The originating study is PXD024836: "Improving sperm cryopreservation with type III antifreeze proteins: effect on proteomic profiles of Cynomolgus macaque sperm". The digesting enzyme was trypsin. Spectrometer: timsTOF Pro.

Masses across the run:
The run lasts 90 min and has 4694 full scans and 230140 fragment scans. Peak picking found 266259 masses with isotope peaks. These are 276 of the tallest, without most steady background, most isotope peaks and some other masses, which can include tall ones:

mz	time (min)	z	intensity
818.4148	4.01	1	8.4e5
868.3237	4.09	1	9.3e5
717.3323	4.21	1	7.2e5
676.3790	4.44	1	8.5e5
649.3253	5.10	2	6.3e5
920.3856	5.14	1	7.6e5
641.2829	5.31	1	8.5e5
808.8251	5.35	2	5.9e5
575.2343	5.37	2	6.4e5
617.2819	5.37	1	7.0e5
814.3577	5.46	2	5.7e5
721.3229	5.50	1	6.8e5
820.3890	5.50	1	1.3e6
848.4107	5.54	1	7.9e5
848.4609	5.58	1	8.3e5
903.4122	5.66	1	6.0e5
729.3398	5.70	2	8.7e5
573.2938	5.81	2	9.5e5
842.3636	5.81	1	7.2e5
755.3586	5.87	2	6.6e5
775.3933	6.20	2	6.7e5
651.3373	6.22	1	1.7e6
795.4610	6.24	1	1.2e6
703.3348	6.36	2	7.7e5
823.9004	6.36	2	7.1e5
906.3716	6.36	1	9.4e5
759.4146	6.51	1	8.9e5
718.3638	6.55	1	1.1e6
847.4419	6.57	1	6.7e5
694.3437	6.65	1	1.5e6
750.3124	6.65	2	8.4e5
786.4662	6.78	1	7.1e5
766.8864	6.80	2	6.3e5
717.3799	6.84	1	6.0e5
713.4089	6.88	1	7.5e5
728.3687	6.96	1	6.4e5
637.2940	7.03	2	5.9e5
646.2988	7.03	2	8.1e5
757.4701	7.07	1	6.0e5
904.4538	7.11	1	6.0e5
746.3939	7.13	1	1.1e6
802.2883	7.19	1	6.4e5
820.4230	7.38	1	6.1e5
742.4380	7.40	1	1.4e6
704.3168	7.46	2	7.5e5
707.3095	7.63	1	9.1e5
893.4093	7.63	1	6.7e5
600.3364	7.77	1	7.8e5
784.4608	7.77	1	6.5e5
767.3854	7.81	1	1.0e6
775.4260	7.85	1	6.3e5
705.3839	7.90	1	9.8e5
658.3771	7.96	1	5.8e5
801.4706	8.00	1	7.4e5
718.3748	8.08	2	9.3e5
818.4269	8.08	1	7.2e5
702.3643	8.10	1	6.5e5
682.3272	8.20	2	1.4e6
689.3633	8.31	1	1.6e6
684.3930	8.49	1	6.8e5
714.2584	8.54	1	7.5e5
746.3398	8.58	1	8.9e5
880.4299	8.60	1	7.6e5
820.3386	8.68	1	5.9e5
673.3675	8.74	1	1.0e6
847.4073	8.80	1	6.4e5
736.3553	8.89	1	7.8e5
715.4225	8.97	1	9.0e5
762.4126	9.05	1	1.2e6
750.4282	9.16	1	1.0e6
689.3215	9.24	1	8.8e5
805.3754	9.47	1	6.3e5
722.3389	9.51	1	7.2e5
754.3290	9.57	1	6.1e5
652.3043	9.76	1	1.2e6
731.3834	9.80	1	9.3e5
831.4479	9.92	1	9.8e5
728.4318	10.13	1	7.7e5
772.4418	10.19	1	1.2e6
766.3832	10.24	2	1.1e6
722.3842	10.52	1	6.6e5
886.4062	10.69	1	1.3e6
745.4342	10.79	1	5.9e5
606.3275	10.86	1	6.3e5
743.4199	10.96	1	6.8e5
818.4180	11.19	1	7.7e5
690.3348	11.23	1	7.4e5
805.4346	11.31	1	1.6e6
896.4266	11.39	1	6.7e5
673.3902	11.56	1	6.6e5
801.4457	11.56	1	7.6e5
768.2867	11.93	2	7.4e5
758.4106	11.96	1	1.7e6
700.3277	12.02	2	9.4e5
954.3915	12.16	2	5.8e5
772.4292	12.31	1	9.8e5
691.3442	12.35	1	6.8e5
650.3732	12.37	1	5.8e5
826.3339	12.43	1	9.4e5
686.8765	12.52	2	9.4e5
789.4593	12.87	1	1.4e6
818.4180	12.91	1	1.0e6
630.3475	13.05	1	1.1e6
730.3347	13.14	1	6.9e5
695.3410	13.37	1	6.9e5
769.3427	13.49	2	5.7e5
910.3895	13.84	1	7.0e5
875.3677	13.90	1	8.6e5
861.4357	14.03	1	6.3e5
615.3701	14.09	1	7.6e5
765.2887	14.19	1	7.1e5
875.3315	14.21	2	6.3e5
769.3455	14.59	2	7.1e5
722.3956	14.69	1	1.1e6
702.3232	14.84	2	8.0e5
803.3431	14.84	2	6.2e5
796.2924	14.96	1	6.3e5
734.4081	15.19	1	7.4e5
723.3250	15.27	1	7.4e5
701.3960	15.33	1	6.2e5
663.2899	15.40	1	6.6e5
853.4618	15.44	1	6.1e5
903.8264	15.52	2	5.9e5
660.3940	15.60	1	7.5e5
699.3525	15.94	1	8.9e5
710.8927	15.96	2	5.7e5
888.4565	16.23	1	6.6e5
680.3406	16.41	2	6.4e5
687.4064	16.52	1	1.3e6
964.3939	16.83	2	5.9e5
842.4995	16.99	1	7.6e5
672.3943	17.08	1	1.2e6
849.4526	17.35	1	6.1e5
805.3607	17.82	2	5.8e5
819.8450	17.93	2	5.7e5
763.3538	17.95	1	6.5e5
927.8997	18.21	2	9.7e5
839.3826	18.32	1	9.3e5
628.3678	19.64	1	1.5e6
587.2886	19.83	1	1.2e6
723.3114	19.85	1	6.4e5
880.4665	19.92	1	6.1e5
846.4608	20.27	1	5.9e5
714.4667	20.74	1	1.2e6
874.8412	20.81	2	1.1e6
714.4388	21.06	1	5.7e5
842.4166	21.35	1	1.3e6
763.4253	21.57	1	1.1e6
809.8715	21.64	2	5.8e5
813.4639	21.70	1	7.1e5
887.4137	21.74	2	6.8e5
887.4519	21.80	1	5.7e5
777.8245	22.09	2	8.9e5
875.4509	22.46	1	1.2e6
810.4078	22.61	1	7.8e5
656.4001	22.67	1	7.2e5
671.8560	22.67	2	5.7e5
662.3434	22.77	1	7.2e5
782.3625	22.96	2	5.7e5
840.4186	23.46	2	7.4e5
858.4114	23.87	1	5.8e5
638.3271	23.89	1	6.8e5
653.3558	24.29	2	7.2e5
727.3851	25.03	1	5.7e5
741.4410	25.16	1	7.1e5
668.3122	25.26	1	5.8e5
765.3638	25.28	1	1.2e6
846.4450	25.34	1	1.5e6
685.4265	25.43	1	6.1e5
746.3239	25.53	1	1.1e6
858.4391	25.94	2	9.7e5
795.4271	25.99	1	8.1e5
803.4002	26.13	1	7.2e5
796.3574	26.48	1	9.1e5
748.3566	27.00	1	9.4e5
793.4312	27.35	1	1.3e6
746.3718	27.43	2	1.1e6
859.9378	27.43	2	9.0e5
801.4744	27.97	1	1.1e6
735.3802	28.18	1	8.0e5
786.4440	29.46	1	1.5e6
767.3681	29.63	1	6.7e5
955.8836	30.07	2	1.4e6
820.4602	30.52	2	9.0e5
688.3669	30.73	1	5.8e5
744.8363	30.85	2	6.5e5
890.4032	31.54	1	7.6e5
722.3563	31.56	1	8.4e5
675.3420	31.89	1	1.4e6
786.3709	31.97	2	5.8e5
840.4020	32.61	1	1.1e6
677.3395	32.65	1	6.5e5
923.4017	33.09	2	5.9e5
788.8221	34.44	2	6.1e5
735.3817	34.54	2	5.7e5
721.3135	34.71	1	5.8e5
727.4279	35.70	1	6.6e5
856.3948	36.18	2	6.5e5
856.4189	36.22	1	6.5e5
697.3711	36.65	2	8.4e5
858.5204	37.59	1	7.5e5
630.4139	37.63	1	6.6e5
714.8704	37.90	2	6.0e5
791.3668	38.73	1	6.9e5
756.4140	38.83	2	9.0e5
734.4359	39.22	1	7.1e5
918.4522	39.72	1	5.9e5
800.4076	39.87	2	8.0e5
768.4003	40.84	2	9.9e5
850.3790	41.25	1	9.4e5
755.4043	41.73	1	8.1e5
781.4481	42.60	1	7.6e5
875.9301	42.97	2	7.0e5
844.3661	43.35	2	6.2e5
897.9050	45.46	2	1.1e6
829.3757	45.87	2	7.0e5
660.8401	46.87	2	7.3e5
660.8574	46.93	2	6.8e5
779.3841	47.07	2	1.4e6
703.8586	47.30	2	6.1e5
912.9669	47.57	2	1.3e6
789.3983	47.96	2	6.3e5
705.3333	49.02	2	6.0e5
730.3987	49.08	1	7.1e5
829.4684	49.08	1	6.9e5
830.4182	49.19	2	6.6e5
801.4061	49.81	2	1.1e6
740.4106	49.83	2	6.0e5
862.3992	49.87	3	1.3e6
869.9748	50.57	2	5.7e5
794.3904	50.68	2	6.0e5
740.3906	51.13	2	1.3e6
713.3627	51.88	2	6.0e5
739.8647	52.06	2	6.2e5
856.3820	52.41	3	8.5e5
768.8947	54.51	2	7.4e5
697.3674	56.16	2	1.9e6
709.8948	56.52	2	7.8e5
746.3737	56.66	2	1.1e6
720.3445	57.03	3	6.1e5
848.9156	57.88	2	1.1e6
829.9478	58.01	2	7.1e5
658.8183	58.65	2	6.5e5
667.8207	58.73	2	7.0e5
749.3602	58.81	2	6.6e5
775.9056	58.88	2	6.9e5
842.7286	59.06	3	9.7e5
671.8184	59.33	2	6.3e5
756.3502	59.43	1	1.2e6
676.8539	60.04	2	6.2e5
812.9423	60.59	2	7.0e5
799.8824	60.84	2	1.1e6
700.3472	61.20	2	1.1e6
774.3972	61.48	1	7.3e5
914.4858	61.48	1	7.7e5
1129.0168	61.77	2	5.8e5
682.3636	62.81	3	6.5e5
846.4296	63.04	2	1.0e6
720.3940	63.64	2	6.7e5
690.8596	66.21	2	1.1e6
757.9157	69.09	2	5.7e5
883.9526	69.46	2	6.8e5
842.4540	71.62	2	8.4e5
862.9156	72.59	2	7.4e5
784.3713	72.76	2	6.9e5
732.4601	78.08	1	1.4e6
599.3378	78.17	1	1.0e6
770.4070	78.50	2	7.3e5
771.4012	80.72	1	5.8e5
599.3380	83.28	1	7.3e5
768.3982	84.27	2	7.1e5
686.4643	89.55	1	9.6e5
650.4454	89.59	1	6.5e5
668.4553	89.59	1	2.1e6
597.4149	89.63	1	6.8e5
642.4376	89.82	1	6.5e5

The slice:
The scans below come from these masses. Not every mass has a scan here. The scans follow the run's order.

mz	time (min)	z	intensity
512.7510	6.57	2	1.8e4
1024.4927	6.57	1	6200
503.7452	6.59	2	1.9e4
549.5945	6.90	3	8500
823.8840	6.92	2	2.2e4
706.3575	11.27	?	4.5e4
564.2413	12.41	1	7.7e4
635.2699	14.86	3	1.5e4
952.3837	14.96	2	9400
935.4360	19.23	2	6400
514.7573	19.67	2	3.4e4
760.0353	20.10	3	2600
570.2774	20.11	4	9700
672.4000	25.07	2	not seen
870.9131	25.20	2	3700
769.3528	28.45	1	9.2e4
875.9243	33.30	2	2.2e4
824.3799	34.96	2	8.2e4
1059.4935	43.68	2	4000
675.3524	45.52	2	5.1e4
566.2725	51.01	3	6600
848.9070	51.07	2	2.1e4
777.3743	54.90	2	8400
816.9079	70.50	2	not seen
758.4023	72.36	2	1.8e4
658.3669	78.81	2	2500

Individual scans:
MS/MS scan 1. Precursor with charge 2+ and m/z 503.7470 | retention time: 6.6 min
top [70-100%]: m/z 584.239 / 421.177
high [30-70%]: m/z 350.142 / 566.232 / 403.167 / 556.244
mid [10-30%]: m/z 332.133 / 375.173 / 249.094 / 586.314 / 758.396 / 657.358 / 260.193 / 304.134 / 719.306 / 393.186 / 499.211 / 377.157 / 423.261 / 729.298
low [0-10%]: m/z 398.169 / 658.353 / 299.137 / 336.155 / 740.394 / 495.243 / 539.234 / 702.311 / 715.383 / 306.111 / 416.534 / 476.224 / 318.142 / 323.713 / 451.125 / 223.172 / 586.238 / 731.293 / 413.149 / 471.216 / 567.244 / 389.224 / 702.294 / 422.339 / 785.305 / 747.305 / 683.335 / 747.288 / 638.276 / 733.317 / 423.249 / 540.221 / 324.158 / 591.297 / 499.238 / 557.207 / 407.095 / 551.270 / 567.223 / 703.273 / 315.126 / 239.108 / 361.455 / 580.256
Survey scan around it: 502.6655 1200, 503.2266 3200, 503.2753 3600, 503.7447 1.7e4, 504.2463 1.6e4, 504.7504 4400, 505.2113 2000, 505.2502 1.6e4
Assignments: 260.193 -> y2 +IK; 423.261 -> y3 +Y; 586.314 -> y4 +Y; 657.358 -> y5 +A; 758.396 -> y6 +T; 249.094 -> b2 +[Glu->pyro-Glu]-EH; 350.142 -> b3 +T; 421.177 -> b4 +A; 584.239 -> b5 +Y; 747.305 -> b6 +Y; 740.394 -> y6-H2O; 332.133 -> b3-H2O; 403.167 -> b4-H2O; 566.232 -> b5-H2O; 729.298 -> b6-H2O; 393.186 -> a4; 556.244 -> a5; 719.306 -> a6; 239.108 -> HT internal; 499.211 -> TAYY internal
Suggested sequence: [Glu->pyro-Glu]-EHTAYYIK
Confidence: favoured

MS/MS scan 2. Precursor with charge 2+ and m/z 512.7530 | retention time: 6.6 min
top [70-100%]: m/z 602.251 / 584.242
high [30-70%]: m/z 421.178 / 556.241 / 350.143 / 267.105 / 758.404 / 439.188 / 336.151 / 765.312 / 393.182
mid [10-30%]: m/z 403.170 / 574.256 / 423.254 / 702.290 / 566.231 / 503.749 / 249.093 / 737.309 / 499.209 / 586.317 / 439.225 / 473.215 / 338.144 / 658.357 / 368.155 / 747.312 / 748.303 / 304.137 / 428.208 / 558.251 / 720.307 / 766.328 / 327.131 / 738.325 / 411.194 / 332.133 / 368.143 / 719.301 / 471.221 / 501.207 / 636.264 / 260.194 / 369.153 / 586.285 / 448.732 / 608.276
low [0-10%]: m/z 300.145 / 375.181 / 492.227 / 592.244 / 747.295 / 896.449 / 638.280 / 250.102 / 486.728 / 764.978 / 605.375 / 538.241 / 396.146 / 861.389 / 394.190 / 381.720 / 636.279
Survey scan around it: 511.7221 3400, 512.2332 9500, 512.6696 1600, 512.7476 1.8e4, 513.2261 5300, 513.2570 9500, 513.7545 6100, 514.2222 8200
Assignments: 260.194 -> y2 +IK; 423.254 -> y3 +Y; 586.317 -> y4 +Y; 758.404 -> y6 +TA; 267.105 -> b2 +EH; 368.155 -> b3 +T; 439.188 -> b4 +A; 602.251 -> b5 +Y; 765.312 -> b6 +Y; 439.225 -> y7-H2O 2+; 249.093 -> b2-H2O; 350.143 -> b3-H2O; 421.178 -> b4-H2O; 584.242 -> b5-H2O; 747.312 -> b6-H2O; 411.194 -> a4; 574.256 -> a5; 503.749 -> precursor-H2O 2+; 327.131 -> YY internal; 336.151 -> TAY internal
Suggested sequence: EHTAYYIK
Confidence: secure

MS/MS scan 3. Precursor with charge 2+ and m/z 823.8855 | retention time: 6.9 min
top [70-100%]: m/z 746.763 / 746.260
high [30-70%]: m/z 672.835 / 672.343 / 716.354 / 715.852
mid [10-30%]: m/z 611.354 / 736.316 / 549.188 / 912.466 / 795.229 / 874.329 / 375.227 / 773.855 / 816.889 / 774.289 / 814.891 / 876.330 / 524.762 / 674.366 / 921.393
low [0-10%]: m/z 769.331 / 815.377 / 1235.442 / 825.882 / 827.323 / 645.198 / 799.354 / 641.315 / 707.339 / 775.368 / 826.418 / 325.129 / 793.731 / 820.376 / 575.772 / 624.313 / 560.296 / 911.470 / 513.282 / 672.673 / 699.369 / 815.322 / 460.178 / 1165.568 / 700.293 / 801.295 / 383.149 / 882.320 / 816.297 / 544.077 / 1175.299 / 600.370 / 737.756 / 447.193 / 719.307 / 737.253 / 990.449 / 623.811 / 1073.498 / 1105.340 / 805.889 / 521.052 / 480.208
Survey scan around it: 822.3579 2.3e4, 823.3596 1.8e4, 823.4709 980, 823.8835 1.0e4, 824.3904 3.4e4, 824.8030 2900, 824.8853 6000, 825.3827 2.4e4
Assignments: 375.227 -> y3 +VTR; 611.354 -> y5 +VH; 911.470 -> y8 +GQD; 524.762 -> y9 2+ +H; 623.811 -> y11 2+ +PT; 672.343 -> y12 2+ +P; 715.852 -> y13 2+ +S; 736.316 -> b7; 921.393 -> b9 +GQ; 707.339 -> y13-NH3 2+; 383.149 -> b4-H2O; 480.208 -> b5-H2O; 814.891 -> precursor-H2O 2+; 815.377 -> precursor-NH3 2+; 624.313 -> y11 2+ 13C; 716.354 -> y13 2+ 13C
Suggested sequence: TDSPPTHGQDVHVTR
Confidence: secure

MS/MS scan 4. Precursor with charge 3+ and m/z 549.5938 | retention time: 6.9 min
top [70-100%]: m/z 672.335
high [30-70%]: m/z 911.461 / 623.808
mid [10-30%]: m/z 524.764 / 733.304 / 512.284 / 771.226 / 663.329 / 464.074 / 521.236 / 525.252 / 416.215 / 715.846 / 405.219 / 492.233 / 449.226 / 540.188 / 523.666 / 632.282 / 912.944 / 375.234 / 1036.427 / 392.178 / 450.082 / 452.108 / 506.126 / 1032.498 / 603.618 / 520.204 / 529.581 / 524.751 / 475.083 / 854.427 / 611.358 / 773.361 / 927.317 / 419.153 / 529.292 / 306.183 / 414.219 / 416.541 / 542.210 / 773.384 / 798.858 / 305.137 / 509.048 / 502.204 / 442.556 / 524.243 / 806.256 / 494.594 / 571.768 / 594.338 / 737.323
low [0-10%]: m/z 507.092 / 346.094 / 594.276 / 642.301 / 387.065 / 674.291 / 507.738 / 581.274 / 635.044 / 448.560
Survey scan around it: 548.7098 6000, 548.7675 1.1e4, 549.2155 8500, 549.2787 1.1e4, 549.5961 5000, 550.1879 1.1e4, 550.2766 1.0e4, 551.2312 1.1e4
Same neutral mass as scan 3, at another charge and at about the same time. Recurring here: scan 3's y3, y5, y8, y9 2+, y11 2+, y12 2+ and y13 2+.
Assignments: 375.234 -> y3 +VTR; 512.284 -> y4 +H; 611.358 -> y5 +V; 306.183 -> y5 2+; 854.427 -> y7 +QD; 911.461 -> y8 +G; 524.764 -> y9 2+ +H; 623.808 -> y11 2+ +PT; 672.335 -> y12 2+ +P; 448.560 -> y12 3+; 715.846 -> y13 2+ +S; 773.384 -> y14 2+ +D; 1036.427 -> b10; 594.338 -> y5-NH3; 663.329 -> y12-H2O 2+
Suggested sequence: TDSPPTHGQDVHVTR
Confidence: secure

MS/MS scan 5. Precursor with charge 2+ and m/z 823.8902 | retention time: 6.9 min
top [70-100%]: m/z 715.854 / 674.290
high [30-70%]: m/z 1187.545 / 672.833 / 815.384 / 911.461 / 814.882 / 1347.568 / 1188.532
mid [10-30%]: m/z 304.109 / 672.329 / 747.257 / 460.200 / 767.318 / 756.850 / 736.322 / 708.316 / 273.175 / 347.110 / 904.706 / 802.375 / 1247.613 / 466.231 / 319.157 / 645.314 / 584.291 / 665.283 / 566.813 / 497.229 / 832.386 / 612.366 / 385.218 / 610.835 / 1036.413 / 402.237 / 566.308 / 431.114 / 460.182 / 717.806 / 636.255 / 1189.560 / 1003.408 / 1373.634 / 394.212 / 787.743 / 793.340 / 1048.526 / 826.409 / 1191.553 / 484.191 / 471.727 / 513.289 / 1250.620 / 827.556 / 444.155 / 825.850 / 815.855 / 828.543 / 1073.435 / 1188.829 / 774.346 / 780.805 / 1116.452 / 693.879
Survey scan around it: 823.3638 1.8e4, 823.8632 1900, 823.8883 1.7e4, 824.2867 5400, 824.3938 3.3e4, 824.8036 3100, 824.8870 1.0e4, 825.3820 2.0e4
The same neutral mass as scan 4, in a different charge state and at about the same time. Recurring here: that scan's b10, y8, y12 2+ and y13 2+.
Assignments: 911.461 -> y8; 1048.526 -> y9 +H; 672.329 -> y12 2+ +PPT; 715.854 -> y13 2+ +S; 304.109 -> b3 +TDS; 736.322 -> b7; 793.340 -> b8 +G; 1036.413 -> b10 +QD; 814.882 -> precursor-H2O 2+; 815.384 -> precursor-NH3 2+
Suggested sequence: TDSPPTHGQDVHVTR
Confidence: probable

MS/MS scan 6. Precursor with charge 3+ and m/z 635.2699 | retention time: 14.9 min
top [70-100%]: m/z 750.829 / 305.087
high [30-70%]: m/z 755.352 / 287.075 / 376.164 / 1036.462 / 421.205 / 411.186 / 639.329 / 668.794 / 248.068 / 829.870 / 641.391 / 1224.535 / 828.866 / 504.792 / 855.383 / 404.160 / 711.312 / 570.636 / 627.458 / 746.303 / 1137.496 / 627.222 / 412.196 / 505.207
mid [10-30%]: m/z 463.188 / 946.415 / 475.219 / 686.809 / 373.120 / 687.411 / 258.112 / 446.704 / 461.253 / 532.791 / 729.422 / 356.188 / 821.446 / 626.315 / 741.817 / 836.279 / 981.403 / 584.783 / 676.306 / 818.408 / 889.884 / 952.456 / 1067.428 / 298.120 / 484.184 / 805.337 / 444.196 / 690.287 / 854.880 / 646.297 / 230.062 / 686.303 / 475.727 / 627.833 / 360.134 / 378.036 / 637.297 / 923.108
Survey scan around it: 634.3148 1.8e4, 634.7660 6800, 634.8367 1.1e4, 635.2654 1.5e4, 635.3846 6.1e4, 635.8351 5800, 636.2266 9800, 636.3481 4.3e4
Assignments: 755.352 -> y7; 446.704 -> y8 2+ +H; 475.219 -> y9 2+ +G; 1036.462 -> y10 +S; 1137.496 -> y11 +T; 1224.535 -> y12 +S; 686.303 -> y13 2+ +F; 750.829 -> y14 2+ +E; 828.866 -> y16 2+ +GV; 248.068 -> b2 +C[Carbamidomethyl]S; 305.087 -> b3 +G; 404.160 -> b4 +V; 741.817 -> y14-H2O 2+; 230.062 -> b2-H2O; 287.075 -> b3-H2O; 376.164 -> a4; 686.809 -> y13 2+ 13C
Suggested sequence: C[Carbamidomethyl]SGVEFSTSGHAYTDTGK
Confidence: secure

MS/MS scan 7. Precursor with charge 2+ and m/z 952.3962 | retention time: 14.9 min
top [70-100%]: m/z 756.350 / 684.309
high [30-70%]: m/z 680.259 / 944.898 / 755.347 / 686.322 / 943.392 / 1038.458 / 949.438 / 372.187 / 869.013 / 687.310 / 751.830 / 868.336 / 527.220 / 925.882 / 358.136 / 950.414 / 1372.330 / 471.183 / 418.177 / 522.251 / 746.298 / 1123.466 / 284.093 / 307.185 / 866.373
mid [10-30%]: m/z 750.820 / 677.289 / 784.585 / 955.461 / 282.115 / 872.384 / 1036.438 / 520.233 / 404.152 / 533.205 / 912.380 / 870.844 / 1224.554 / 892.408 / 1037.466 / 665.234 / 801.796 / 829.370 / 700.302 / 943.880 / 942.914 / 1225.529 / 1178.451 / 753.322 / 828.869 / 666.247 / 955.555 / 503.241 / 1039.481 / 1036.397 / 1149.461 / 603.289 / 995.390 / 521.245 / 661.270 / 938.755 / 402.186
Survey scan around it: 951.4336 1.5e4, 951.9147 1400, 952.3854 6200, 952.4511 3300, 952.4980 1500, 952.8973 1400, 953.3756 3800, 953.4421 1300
The same neutral mass as scan 6, in a different charge state and at about the same time. Shared peaks include that scan's b4, y7, y12, y14 2+ and y16 2+.
Assignments: 521.245 -> y5; 684.309 -> y6 +Y; 755.347 -> y7 +A; 892.408 -> y8 +H; 949.438 -> y9 +G; 1036.438 -> y10 +S; 1224.554 -> y12 +ST; 686.322 -> y13 2+ +F; 750.820 -> y14 2+ +E; 828.869 -> y16 2+ +GV; 872.384 -> y17 2+ +S; 404.152 -> b4; 533.205 -> b5 +E; 680.259 -> b6 +F; 868.336 -> b8 +ST; 1149.461 -> b11 +SGH; 402.186 -> y4-H2O; 503.241 -> y5-H2O; 677.289 -> y13-H2O 2+; 943.392 -> precursor-H2O 2+; 943.880 -> precursor-NH3 2+; 282.115 -> SGH internal; 829.370 -> y16 2+ 13C
Suggested sequence: C[Carbamidomethyl]SGVEFSTSGHAYTDTGK
Confidence: secure

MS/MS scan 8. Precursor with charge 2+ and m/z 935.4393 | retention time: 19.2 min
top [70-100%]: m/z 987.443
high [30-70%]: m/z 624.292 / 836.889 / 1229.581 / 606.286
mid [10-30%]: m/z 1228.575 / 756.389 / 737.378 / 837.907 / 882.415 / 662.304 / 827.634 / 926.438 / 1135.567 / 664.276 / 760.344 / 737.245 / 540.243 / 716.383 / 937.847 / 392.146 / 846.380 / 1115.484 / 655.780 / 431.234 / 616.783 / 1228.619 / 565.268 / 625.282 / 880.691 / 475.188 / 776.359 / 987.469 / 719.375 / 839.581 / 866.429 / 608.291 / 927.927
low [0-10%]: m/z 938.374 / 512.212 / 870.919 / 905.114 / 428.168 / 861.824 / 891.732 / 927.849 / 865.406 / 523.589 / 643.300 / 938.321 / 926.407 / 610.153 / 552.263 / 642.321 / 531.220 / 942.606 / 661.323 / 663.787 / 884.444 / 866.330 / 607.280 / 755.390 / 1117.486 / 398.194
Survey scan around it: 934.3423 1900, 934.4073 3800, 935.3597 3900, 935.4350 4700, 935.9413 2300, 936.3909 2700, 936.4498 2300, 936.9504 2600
Assignments: 431.234 -> y4; 661.323 -> y6 +TE; 987.443 -> y10; 1228.575 -> y12 +LQ; 870.919 -> y17 2+; 755.390 -> b7; 606.286 -> y12-NH3 2+; 624.292 -> b6-H2O; 625.282 -> b6-NH3; 737.378 -> b7-H2O; 926.438 -> precursor-H2O 2+; 1229.581 -> y12 13C
Suggested sequence: EPNSTILQPDGGTEQGAR
Confidence: probable

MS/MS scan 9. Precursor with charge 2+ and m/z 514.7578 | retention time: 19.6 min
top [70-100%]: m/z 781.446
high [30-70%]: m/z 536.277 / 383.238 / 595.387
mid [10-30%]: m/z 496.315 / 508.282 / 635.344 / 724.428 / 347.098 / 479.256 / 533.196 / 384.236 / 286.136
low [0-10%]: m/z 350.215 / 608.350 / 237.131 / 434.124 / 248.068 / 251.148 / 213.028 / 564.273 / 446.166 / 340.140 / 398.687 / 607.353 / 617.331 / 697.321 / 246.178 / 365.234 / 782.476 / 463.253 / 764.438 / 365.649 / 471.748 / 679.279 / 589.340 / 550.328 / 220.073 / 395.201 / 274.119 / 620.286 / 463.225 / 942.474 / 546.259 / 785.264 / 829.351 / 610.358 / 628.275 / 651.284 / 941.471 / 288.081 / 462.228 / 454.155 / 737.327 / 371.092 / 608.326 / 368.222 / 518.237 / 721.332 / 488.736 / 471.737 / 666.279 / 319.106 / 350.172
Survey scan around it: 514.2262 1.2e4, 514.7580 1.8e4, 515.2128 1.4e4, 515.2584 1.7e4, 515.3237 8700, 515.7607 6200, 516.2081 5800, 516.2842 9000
Assignments: 246.178 -> y2 +VK; 383.238 -> y3 +H; 496.315 -> y4 +I; 595.387 -> y5 +V; 724.428 -> y6 +E; 781.446 -> y7 +G; 941.471 -> y8 +C[Carbamidomethyl]; 248.068 -> b2 +SC[Carbamidomethyl]; 434.124 -> b4 +GE; 533.196 -> b5 +V; 628.275 -> b6-H2O; 220.073 -> a2; 237.131 -> HV internal; 251.148 -> IH internal; 286.136 -> GEV internal; 347.098 -> C[Carbamidomethyl]GE internal; 350.215 -> VIH internal; 446.166 -> C[Carbamidomethyl]GEV internal; 479.256 -> EVIH internal; 942.474 -> y8 13C
Suggested sequence: SC[Carbamidomethyl]GEVIHVK
Confidence: secure

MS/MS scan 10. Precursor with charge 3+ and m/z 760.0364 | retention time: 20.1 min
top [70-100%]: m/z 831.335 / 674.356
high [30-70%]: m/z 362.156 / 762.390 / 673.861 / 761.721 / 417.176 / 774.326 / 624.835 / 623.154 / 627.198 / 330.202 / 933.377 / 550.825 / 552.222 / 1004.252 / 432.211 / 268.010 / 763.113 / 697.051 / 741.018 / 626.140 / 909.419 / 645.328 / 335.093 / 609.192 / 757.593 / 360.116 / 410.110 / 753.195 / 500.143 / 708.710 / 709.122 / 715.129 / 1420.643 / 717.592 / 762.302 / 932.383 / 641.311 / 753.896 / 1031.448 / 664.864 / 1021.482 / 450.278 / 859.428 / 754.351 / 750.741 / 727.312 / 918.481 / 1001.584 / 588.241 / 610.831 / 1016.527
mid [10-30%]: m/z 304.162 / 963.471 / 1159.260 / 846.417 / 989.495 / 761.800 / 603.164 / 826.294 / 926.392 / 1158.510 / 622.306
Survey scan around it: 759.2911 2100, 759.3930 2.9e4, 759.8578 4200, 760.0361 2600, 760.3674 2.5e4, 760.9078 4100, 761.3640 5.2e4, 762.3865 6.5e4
Assignments: 304.162 -> y2 +ER; 774.326 -> y6; 831.335 -> y7 +G; 932.383 -> y8 +T; 1031.448 -> y9 +V; 335.093 -> b3 +C[Carbamidomethyl]SS; 588.241 -> b6 +PGV; 909.419 -> b9 +HAI; 673.861 -> b13 2+; 664.864 -> b13-H2O 2+; 754.351 -> precursor-NH3 3+
Suggested sequence: C[Carbamidomethyl]SSPGVHAIKPIVTGPDEEER
Confidence: probable

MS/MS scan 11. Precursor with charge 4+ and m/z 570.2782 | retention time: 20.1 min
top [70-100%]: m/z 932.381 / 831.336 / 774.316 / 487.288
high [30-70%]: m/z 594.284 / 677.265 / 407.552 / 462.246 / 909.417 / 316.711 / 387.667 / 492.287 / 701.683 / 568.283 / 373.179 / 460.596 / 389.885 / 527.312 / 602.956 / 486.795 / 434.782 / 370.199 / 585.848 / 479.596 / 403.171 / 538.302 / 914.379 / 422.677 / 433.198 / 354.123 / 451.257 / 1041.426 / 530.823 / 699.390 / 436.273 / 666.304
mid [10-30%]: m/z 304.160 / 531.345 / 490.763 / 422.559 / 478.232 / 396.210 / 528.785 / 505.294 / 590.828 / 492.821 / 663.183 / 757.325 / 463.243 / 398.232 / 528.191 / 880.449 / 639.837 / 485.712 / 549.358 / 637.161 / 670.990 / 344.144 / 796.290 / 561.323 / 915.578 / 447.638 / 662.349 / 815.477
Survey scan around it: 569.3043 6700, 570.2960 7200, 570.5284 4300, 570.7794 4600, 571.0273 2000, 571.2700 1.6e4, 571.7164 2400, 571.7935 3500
Same neutral mass as scan 10, in a different charge state and at about the same time. Shared peaks include that scan's b9, y2, y6, y7 and y8.
Assignments: 304.160 -> y2 +ER; 433.198 -> y3 +E; 677.265 -> y5 +DE; 774.316 -> y6 +P; 387.667 -> y6 2+; 831.336 -> y7 +G; 932.381 -> y8 +T; 909.417 -> b9; 914.379 -> y8-H2O
Suggested sequence: C[Carbamidomethyl]SSPGVHAIKPIVTGPDEEER
Confidence: probable

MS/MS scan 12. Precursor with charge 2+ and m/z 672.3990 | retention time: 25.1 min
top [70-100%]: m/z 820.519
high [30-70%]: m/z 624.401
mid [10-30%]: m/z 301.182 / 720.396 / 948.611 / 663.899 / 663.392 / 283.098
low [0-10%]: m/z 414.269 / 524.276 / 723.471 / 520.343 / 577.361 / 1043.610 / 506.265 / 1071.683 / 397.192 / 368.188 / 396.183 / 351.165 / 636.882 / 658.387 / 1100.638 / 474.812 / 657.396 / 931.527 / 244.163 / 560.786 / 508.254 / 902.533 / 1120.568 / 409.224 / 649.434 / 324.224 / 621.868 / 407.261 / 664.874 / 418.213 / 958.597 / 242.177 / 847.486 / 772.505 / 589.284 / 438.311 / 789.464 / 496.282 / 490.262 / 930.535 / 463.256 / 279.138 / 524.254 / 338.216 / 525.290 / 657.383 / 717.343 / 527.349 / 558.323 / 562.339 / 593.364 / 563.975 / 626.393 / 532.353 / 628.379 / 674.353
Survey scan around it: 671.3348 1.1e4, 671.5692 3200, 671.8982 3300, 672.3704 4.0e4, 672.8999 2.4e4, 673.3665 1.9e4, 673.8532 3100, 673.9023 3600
Assignments: -
Suggested sequence: unknown

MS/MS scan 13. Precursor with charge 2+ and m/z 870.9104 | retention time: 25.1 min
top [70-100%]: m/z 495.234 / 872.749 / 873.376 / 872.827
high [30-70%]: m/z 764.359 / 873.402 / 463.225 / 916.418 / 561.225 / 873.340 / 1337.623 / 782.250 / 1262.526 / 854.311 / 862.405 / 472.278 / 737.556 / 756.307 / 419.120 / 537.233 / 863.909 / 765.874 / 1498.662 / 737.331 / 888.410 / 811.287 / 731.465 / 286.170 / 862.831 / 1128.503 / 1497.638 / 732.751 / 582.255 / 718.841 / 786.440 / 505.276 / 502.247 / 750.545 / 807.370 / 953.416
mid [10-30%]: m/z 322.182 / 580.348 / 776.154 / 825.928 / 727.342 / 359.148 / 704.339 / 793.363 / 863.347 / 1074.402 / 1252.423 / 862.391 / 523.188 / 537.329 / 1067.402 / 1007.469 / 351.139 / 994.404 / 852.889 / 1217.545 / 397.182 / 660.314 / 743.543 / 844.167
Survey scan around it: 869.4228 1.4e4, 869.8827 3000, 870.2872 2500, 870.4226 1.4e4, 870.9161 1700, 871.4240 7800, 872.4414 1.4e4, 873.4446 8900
Assignments: 472.278 -> y4; 764.359 -> y14 2+; 495.234 -> b5; 582.255 -> b6 +S; 727.342 -> y13-NH3 2+; 862.405 -> precursor-NH3 2+
Suggested sequence: NVGHSSPGPC[Carbamidomethyl]YLLDPK
Confidence: probable

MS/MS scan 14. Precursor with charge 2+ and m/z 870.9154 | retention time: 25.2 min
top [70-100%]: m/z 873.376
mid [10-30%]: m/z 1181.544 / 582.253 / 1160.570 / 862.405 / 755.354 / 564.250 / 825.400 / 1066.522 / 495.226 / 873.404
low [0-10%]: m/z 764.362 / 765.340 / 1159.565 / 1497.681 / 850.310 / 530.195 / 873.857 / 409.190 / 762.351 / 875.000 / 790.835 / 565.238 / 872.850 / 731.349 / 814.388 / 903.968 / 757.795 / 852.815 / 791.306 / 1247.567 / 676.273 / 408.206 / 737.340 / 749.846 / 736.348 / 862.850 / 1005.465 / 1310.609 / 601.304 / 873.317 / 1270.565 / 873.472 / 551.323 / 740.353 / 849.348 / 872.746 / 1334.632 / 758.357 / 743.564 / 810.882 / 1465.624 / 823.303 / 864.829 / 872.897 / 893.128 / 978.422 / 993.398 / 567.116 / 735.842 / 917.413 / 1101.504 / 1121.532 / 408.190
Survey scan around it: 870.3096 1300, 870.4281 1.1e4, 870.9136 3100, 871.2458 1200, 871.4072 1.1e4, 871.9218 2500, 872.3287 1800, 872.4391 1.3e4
Same precursor as scan 13 and at about the same time. Shared peaks include scan 13's b5, b6 and y14 2+.
Assignments: 1159.565 -> y10; 735.842 -> y13 2+ +HSS; 764.362 -> y14 2+ +G; 408.206 -> b4; 495.226 -> b5 +S; 582.253 -> b6 +S; 736.348 -> b8 +PG; 993.398 -> b10 +PC[Carbamidomethyl]; 1497.681 -> b14; 755.354 -> y14-H2O 2+; 564.250 -> b6-H2O; 565.238 -> b6-NH3; 408.190 -> b9-H2O 2+; 862.405 -> precursor-NH3 2+
Suggested sequence: NVGHSSPGPC[Carbamidomethyl]YLLDPK
Confidence: probable

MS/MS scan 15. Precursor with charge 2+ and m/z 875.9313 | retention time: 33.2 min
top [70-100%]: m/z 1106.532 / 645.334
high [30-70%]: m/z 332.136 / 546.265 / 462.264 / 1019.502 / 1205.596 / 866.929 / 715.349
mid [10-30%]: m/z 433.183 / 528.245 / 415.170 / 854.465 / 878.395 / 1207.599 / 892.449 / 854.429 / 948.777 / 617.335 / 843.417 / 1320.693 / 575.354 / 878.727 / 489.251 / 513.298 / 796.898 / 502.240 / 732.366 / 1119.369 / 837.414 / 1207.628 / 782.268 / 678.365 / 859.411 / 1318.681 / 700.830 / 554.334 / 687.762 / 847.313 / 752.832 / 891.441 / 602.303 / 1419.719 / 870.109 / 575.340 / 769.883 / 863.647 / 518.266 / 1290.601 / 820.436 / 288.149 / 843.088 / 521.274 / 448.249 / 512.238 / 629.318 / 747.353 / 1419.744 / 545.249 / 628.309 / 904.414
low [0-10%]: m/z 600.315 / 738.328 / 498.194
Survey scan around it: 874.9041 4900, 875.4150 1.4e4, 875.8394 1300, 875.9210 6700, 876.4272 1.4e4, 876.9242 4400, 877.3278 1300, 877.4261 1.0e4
Assignments: 462.264 -> y4; 575.354 -> y5 +L; 891.441 -> y8 +SND; 1019.502 -> y9 +Q; 1106.532 -> y10 +S; 1205.596 -> y11 +V; 1318.681 -> y12 +L; 1419.744 -> y13 +T; 332.136 -> b2 +C[Carbamidomethyl]K[Carbamyl]; 433.183 -> b3 +T; 546.265 -> b4 +L; 645.334 -> b5 +V; 732.366 -> b6 +S; 415.170 -> b3-H2O; 628.309 -> b5-NH3; 715.349 -> b6-NH3; 617.335 -> a5; 866.929 -> precursor-H2O 2+
Suggested sequence: C[Carbamidomethyl]K[Carbamyl]TLVSQSNDLSSLR
Confidence: uncertain
Also possible: [Carbamyl]-C[Carbamidomethyl]KTLVSQSNDLSSLR (outside chance)

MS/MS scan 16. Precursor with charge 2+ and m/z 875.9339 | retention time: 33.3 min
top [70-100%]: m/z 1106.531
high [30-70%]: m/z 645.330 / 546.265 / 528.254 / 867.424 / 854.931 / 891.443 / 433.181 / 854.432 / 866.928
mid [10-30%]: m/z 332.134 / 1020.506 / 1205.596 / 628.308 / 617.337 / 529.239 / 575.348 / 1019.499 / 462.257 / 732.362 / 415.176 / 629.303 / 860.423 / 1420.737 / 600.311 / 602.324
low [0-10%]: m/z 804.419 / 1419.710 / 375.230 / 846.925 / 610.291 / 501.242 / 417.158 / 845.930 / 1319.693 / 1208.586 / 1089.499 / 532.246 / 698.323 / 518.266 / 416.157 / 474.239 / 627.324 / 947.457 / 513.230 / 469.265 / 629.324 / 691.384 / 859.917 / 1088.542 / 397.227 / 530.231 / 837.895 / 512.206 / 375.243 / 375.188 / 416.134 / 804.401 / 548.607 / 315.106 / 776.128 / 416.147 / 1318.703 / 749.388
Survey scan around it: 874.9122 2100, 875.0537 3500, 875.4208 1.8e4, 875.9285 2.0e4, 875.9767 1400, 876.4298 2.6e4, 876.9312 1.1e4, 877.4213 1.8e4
Assignments: 375.230 -> y3 +SLR; 462.257 -> y4 +S; 575.348 -> y5 +L; 804.419 -> y7 +ND; 891.443 -> y8 +S; 1019.499 -> y9 +Q; 1106.531 -> y10 +S; 1205.596 -> y11 +V; 1318.703 -> y12 +L; 1419.710 -> y13 +T; 332.134 -> b2 +C[Carbamidomethyl]K[Carbamyl]; 433.181 -> b3 +T; 546.265 -> b4 +L; 645.330 -> b5 +V; 732.362 -> b6 +S; 860.423 -> b7 +Q; 947.457 -> b8 +S; 501.242 -> y9-H2O 2+; 1089.499 -> y10-NH3; 315.106 -> b2-NH3; 415.176 -> b3-H2O; 416.157 -> b3-NH3; 528.254 -> b4-H2O; 529.239 -> b4-NH3; 627.324 -> b5-H2O; 628.308 -> b5-NH3; 518.266 -> a4; 617.337 -> a5; 866.928 -> precursor-H2O 2+; 867.424 -> precursor-NH3 2+
Suggested sequence: C[Carbamidomethyl]K[Carbamyl]TLVSQSNDLSSLR
Confidence: uncertain
Also possible: [Carbamyl]-C[Carbamidomethyl]KTLVSQSNDLSSLR (outside chance)

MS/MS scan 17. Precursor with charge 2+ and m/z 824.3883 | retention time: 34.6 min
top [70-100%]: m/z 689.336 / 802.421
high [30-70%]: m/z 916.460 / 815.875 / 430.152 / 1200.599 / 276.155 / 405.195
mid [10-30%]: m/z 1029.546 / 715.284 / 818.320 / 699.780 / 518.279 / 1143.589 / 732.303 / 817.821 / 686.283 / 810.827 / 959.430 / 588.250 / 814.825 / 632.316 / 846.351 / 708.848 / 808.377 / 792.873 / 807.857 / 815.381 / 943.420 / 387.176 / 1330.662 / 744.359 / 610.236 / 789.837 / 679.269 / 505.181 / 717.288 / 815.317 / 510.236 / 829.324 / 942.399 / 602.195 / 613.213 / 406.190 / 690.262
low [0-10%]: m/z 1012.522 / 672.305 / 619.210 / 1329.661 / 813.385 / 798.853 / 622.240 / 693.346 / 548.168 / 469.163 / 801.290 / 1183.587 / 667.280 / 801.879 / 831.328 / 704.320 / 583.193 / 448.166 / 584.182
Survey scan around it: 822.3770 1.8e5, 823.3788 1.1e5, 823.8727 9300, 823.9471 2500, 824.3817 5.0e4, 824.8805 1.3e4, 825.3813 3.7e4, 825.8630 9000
Assignments: 276.155 -> y2 +EK; 405.195 -> y3 +E; 518.279 -> y4 +L; 632.316 -> y5 +N; 689.336 -> y6 +G; 802.421 -> y7 +L; 916.460 -> y8 +N; 1029.546 -> y9 +L; 1143.589 -> y10 +N; 1200.599 -> y11 +G; 1329.661 -> y12 +E; 708.848 -> y13 2+ +S; 448.166 -> b5; 505.181 -> b6 +G; 732.303 -> b8 +NL; 846.351 -> b9 +N; 959.430 -> b10 +L; 387.176 -> y3-H2O; 672.305 -> y6-NH3; 1012.522 -> y9-NH3; 1183.587 -> y11-NH3; 430.152 -> b5-H2O; 602.195 -> b7-NH3; 715.284 -> b8-NH3; 829.324 -> b9-NH3; 942.399 -> b10-NH3; 815.381 -> precursor-H2O 2+; 815.875 -> precursor-NH3 2+; 1330.662 -> y12 13C
Suggested sequence: GSSSEGNLNLGNLEEK
Confidence: secure

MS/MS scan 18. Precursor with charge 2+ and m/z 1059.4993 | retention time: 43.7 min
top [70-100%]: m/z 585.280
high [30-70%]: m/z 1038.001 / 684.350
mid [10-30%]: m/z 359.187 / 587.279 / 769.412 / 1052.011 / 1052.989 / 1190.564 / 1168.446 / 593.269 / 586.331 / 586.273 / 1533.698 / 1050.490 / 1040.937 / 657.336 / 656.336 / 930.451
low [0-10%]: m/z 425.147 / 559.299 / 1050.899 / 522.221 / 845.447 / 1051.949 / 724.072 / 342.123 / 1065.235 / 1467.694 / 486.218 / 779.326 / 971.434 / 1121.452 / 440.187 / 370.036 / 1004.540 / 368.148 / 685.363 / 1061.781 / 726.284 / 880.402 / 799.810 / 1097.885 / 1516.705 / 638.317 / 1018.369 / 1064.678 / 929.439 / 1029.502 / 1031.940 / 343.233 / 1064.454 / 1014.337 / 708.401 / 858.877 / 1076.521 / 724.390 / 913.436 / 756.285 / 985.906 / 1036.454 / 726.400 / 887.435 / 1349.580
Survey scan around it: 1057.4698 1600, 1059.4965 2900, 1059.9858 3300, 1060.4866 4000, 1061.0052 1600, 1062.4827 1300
Assignments: 359.187 -> y3 +DPK; 585.280 -> y5 +PE; 684.350 -> y6 +V; 1349.580 -> y12; 656.336 -> b6; 769.412 -> b7 +L; 929.439 -> b8 +C[Carbamidomethyl]; 1533.698 -> b14; 880.402 -> b16 2+ +PE; 586.273 -> y11-H2O 2+; 368.148 -> b4-H2O; 638.317 -> b6-H2O; 1516.705 -> b14-NH3; 1050.490 -> precursor-H2O 2+; 342.123 -> PED internal
Suggested sequence: EQGAK[Carbamyl]VLC[Carbamidomethyl]GGDIYVPEDPK
Confidence: outside chance

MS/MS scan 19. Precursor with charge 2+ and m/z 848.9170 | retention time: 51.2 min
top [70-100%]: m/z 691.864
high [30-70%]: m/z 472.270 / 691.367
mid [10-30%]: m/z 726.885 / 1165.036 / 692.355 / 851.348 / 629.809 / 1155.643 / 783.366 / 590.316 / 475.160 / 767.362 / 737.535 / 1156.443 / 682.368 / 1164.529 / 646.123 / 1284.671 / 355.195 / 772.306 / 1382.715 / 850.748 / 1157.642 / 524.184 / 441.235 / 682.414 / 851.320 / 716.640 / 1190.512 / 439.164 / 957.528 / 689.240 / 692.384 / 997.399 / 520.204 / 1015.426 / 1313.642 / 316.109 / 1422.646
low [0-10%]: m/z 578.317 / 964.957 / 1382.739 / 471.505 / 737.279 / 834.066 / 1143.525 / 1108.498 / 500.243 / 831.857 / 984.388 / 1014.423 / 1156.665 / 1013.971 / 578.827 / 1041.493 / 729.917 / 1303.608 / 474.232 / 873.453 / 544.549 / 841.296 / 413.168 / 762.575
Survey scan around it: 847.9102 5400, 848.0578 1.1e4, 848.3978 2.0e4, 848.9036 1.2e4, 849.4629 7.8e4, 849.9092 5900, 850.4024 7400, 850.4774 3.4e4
Assignments: 472.270 -> y4; 682.414 -> y6 +PI; 957.528 -> y8 +QF; 1155.643 -> y10 +PT; 578.317 -> y10 2+; 1284.671 -> y11 +E; 691.367 -> y12 2+ +P; 726.885 -> y13 2+ +A; 316.109 -> b3 +DEA; 413.168 -> b4 +P; 1015.426 -> b9; 682.368 -> y12-H2O 2+; 524.184 -> b5-H2O; 851.348 -> b8-NH3; 997.399 -> b9-H2O; 474.232 -> PTQF internal
Suggested sequence: DEAPEPTQFPIPEVK
Confidence: secure

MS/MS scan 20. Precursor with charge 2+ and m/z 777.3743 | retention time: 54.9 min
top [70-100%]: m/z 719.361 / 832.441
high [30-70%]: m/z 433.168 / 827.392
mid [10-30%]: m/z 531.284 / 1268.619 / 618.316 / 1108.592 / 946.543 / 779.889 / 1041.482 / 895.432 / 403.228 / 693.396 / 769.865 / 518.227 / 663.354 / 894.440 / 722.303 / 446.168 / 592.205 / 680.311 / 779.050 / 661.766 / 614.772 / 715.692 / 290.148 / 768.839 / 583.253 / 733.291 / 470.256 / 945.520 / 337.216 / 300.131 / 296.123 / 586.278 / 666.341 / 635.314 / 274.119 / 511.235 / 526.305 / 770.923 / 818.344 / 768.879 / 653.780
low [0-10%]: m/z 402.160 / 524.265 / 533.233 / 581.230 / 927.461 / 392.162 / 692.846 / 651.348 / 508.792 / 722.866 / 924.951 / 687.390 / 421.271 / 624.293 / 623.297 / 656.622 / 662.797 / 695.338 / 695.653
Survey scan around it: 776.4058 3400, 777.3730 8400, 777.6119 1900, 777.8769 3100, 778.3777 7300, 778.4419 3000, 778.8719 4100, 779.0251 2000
Assignments: 290.148 -> y2 +DR; 403.228 -> y3 +I; 531.284 -> y4 +Q; 618.316 -> y5 +S; 719.361 -> y6 +T; 832.441 -> y7 +L; 945.520 -> y8 +L; 1108.592 -> y9 +Y; 1268.619 -> y10 +C[Carbamidomethyl]; 446.168 -> b4
Suggested sequence: GDLC[Carbamidomethyl]YLLTSQIDR
Confidence: secure

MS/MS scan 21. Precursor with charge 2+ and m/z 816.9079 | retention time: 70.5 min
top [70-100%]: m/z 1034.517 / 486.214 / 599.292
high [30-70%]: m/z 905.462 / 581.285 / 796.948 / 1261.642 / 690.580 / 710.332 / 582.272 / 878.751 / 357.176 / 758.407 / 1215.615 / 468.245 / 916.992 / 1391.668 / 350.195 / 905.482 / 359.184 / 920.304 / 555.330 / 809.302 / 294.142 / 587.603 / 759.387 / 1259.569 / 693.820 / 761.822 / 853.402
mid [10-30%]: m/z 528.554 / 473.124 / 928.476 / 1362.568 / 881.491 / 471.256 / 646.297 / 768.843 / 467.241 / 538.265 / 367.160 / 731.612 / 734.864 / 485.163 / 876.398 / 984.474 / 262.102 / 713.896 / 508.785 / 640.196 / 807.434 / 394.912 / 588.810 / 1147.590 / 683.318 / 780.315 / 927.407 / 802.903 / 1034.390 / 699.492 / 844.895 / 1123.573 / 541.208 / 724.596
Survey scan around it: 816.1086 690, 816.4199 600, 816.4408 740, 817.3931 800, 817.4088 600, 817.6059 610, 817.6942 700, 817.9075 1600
Assignments: 758.407 -> y6; 905.482 -> y7 +F; 1034.517 -> y8 +E; 1147.590 -> y9 +L; 1261.642 -> y10 +N; 486.214 -> b4; 599.292 -> b5 +L; 581.285 -> b5-H2O; 582.272 -> b5-NH3; 710.332 -> b6-H2O; 357.176 -> LEN internal
Suggested sequence: ELENLEFYTFLSK
Confidence: probable

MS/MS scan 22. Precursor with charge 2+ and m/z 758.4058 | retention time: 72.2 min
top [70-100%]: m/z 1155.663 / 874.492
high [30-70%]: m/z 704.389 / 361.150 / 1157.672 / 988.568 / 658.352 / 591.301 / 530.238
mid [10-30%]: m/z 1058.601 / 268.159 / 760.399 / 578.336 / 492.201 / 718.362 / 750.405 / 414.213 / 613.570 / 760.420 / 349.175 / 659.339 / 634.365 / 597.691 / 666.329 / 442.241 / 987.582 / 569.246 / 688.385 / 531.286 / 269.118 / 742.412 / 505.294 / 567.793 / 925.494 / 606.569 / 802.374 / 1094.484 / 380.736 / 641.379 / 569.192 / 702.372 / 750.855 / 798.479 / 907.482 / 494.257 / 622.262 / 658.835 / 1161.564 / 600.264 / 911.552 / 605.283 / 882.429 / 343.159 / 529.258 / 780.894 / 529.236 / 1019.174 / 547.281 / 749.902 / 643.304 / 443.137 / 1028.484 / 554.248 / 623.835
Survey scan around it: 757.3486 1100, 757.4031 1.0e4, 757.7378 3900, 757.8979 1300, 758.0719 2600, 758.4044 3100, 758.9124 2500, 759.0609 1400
Assignments: 591.301 -> y5; 704.389 -> y6 +L; 874.492 -> y8 +GL; 987.582 -> y9 +L; 1058.601 -> y10 +A; 1155.663 -> y11 +P; 578.336 -> y11 2+; 658.352 -> y12 2+ +C[Carbamidomethyl]; 361.150 -> b3 +SLC[Carbamidomethyl]; 529.236 -> b5 +PA; 749.902 -> precursor-NH3 2+; 750.405 -> precursor-NH3 2+ 13C
Suggested sequence: SLC[Carbamidomethyl]PALGLLSSLER
Confidence: secure

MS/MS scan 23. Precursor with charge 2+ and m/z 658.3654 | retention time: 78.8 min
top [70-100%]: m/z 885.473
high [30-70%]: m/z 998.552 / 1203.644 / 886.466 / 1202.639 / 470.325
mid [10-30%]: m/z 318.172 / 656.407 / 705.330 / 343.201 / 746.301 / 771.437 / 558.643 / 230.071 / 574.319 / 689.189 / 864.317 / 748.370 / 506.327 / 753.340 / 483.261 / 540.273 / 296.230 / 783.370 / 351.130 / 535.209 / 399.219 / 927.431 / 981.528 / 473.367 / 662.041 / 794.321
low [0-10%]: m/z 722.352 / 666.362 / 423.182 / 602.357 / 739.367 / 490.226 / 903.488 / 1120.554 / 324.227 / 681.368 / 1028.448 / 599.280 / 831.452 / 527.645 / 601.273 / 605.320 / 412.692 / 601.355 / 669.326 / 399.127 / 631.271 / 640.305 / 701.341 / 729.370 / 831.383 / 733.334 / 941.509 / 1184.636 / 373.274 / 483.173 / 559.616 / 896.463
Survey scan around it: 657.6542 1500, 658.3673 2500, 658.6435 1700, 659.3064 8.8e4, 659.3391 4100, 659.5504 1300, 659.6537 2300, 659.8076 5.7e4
Assignments: 373.274 -> y3 +LLK; 470.325 -> y4 +P; 656.407 -> y5 +W; 885.473 -> y7 +DN; 998.552 -> y8 +L; 1202.639 -> y10 +GF; 318.172 -> b3 +IGF; 981.528 -> y8-NH3; 1184.636 -> y10-H2O; 490.226 -> FLDN internal; 1203.644 -> y10 13C
Suggested sequence: IGFLDNWPLLK
Confidence: secure

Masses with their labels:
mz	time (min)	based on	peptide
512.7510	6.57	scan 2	EHTAYYIK
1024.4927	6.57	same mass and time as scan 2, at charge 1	EHTAYYIK
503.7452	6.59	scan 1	[Glu->pyro-Glu]-EHTAYYIK (uncertain)
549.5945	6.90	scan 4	TDSPPTHGQDVHVTR
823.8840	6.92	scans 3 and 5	TDSPPTHGQDVHVTR
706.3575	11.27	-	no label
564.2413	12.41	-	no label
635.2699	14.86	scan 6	C[Carbamidomethyl]SGVEFSTSGHAYTDTGK
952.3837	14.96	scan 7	C[Carbamidomethyl]SGVEFSTSGHAYTDTGK
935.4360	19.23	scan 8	EPNSTILQPDGGTEQGAR
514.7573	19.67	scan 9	SC[Carbamidomethyl]GEVIHVK
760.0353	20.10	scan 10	C[Carbamidomethyl]SSPGVHAIKPIVTGPDEEER
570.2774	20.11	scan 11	C[Carbamidomethyl]SSPGVHAIKPIVTGPDEEER
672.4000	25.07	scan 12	no label
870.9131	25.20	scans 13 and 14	NVGHSSPGPC[Carbamidomethyl]YLLDPK
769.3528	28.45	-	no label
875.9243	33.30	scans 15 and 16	C[Carbamidomethyl]K[Carbamyl]TLVSQSNDLSSLR (site uncertain)
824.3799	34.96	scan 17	GSSSEGNLNLGNLEEK
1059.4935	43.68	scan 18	EQGAK[Carbamyl]VLC[Carbamidomethyl]GGDIYVPEDPK (only a guess)
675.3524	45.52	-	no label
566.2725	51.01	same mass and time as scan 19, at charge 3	DEAPEPTQFPIPEVK
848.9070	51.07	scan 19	DEAPEPTQFPIPEVK
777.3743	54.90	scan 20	GDLC[Carbamidomethyl]YLLTSQIDR
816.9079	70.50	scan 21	ELENLEFYTFLSK
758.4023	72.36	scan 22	SLC[Carbamidomethyl]PALGLLSSLER
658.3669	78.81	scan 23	IGFLDNWPLLK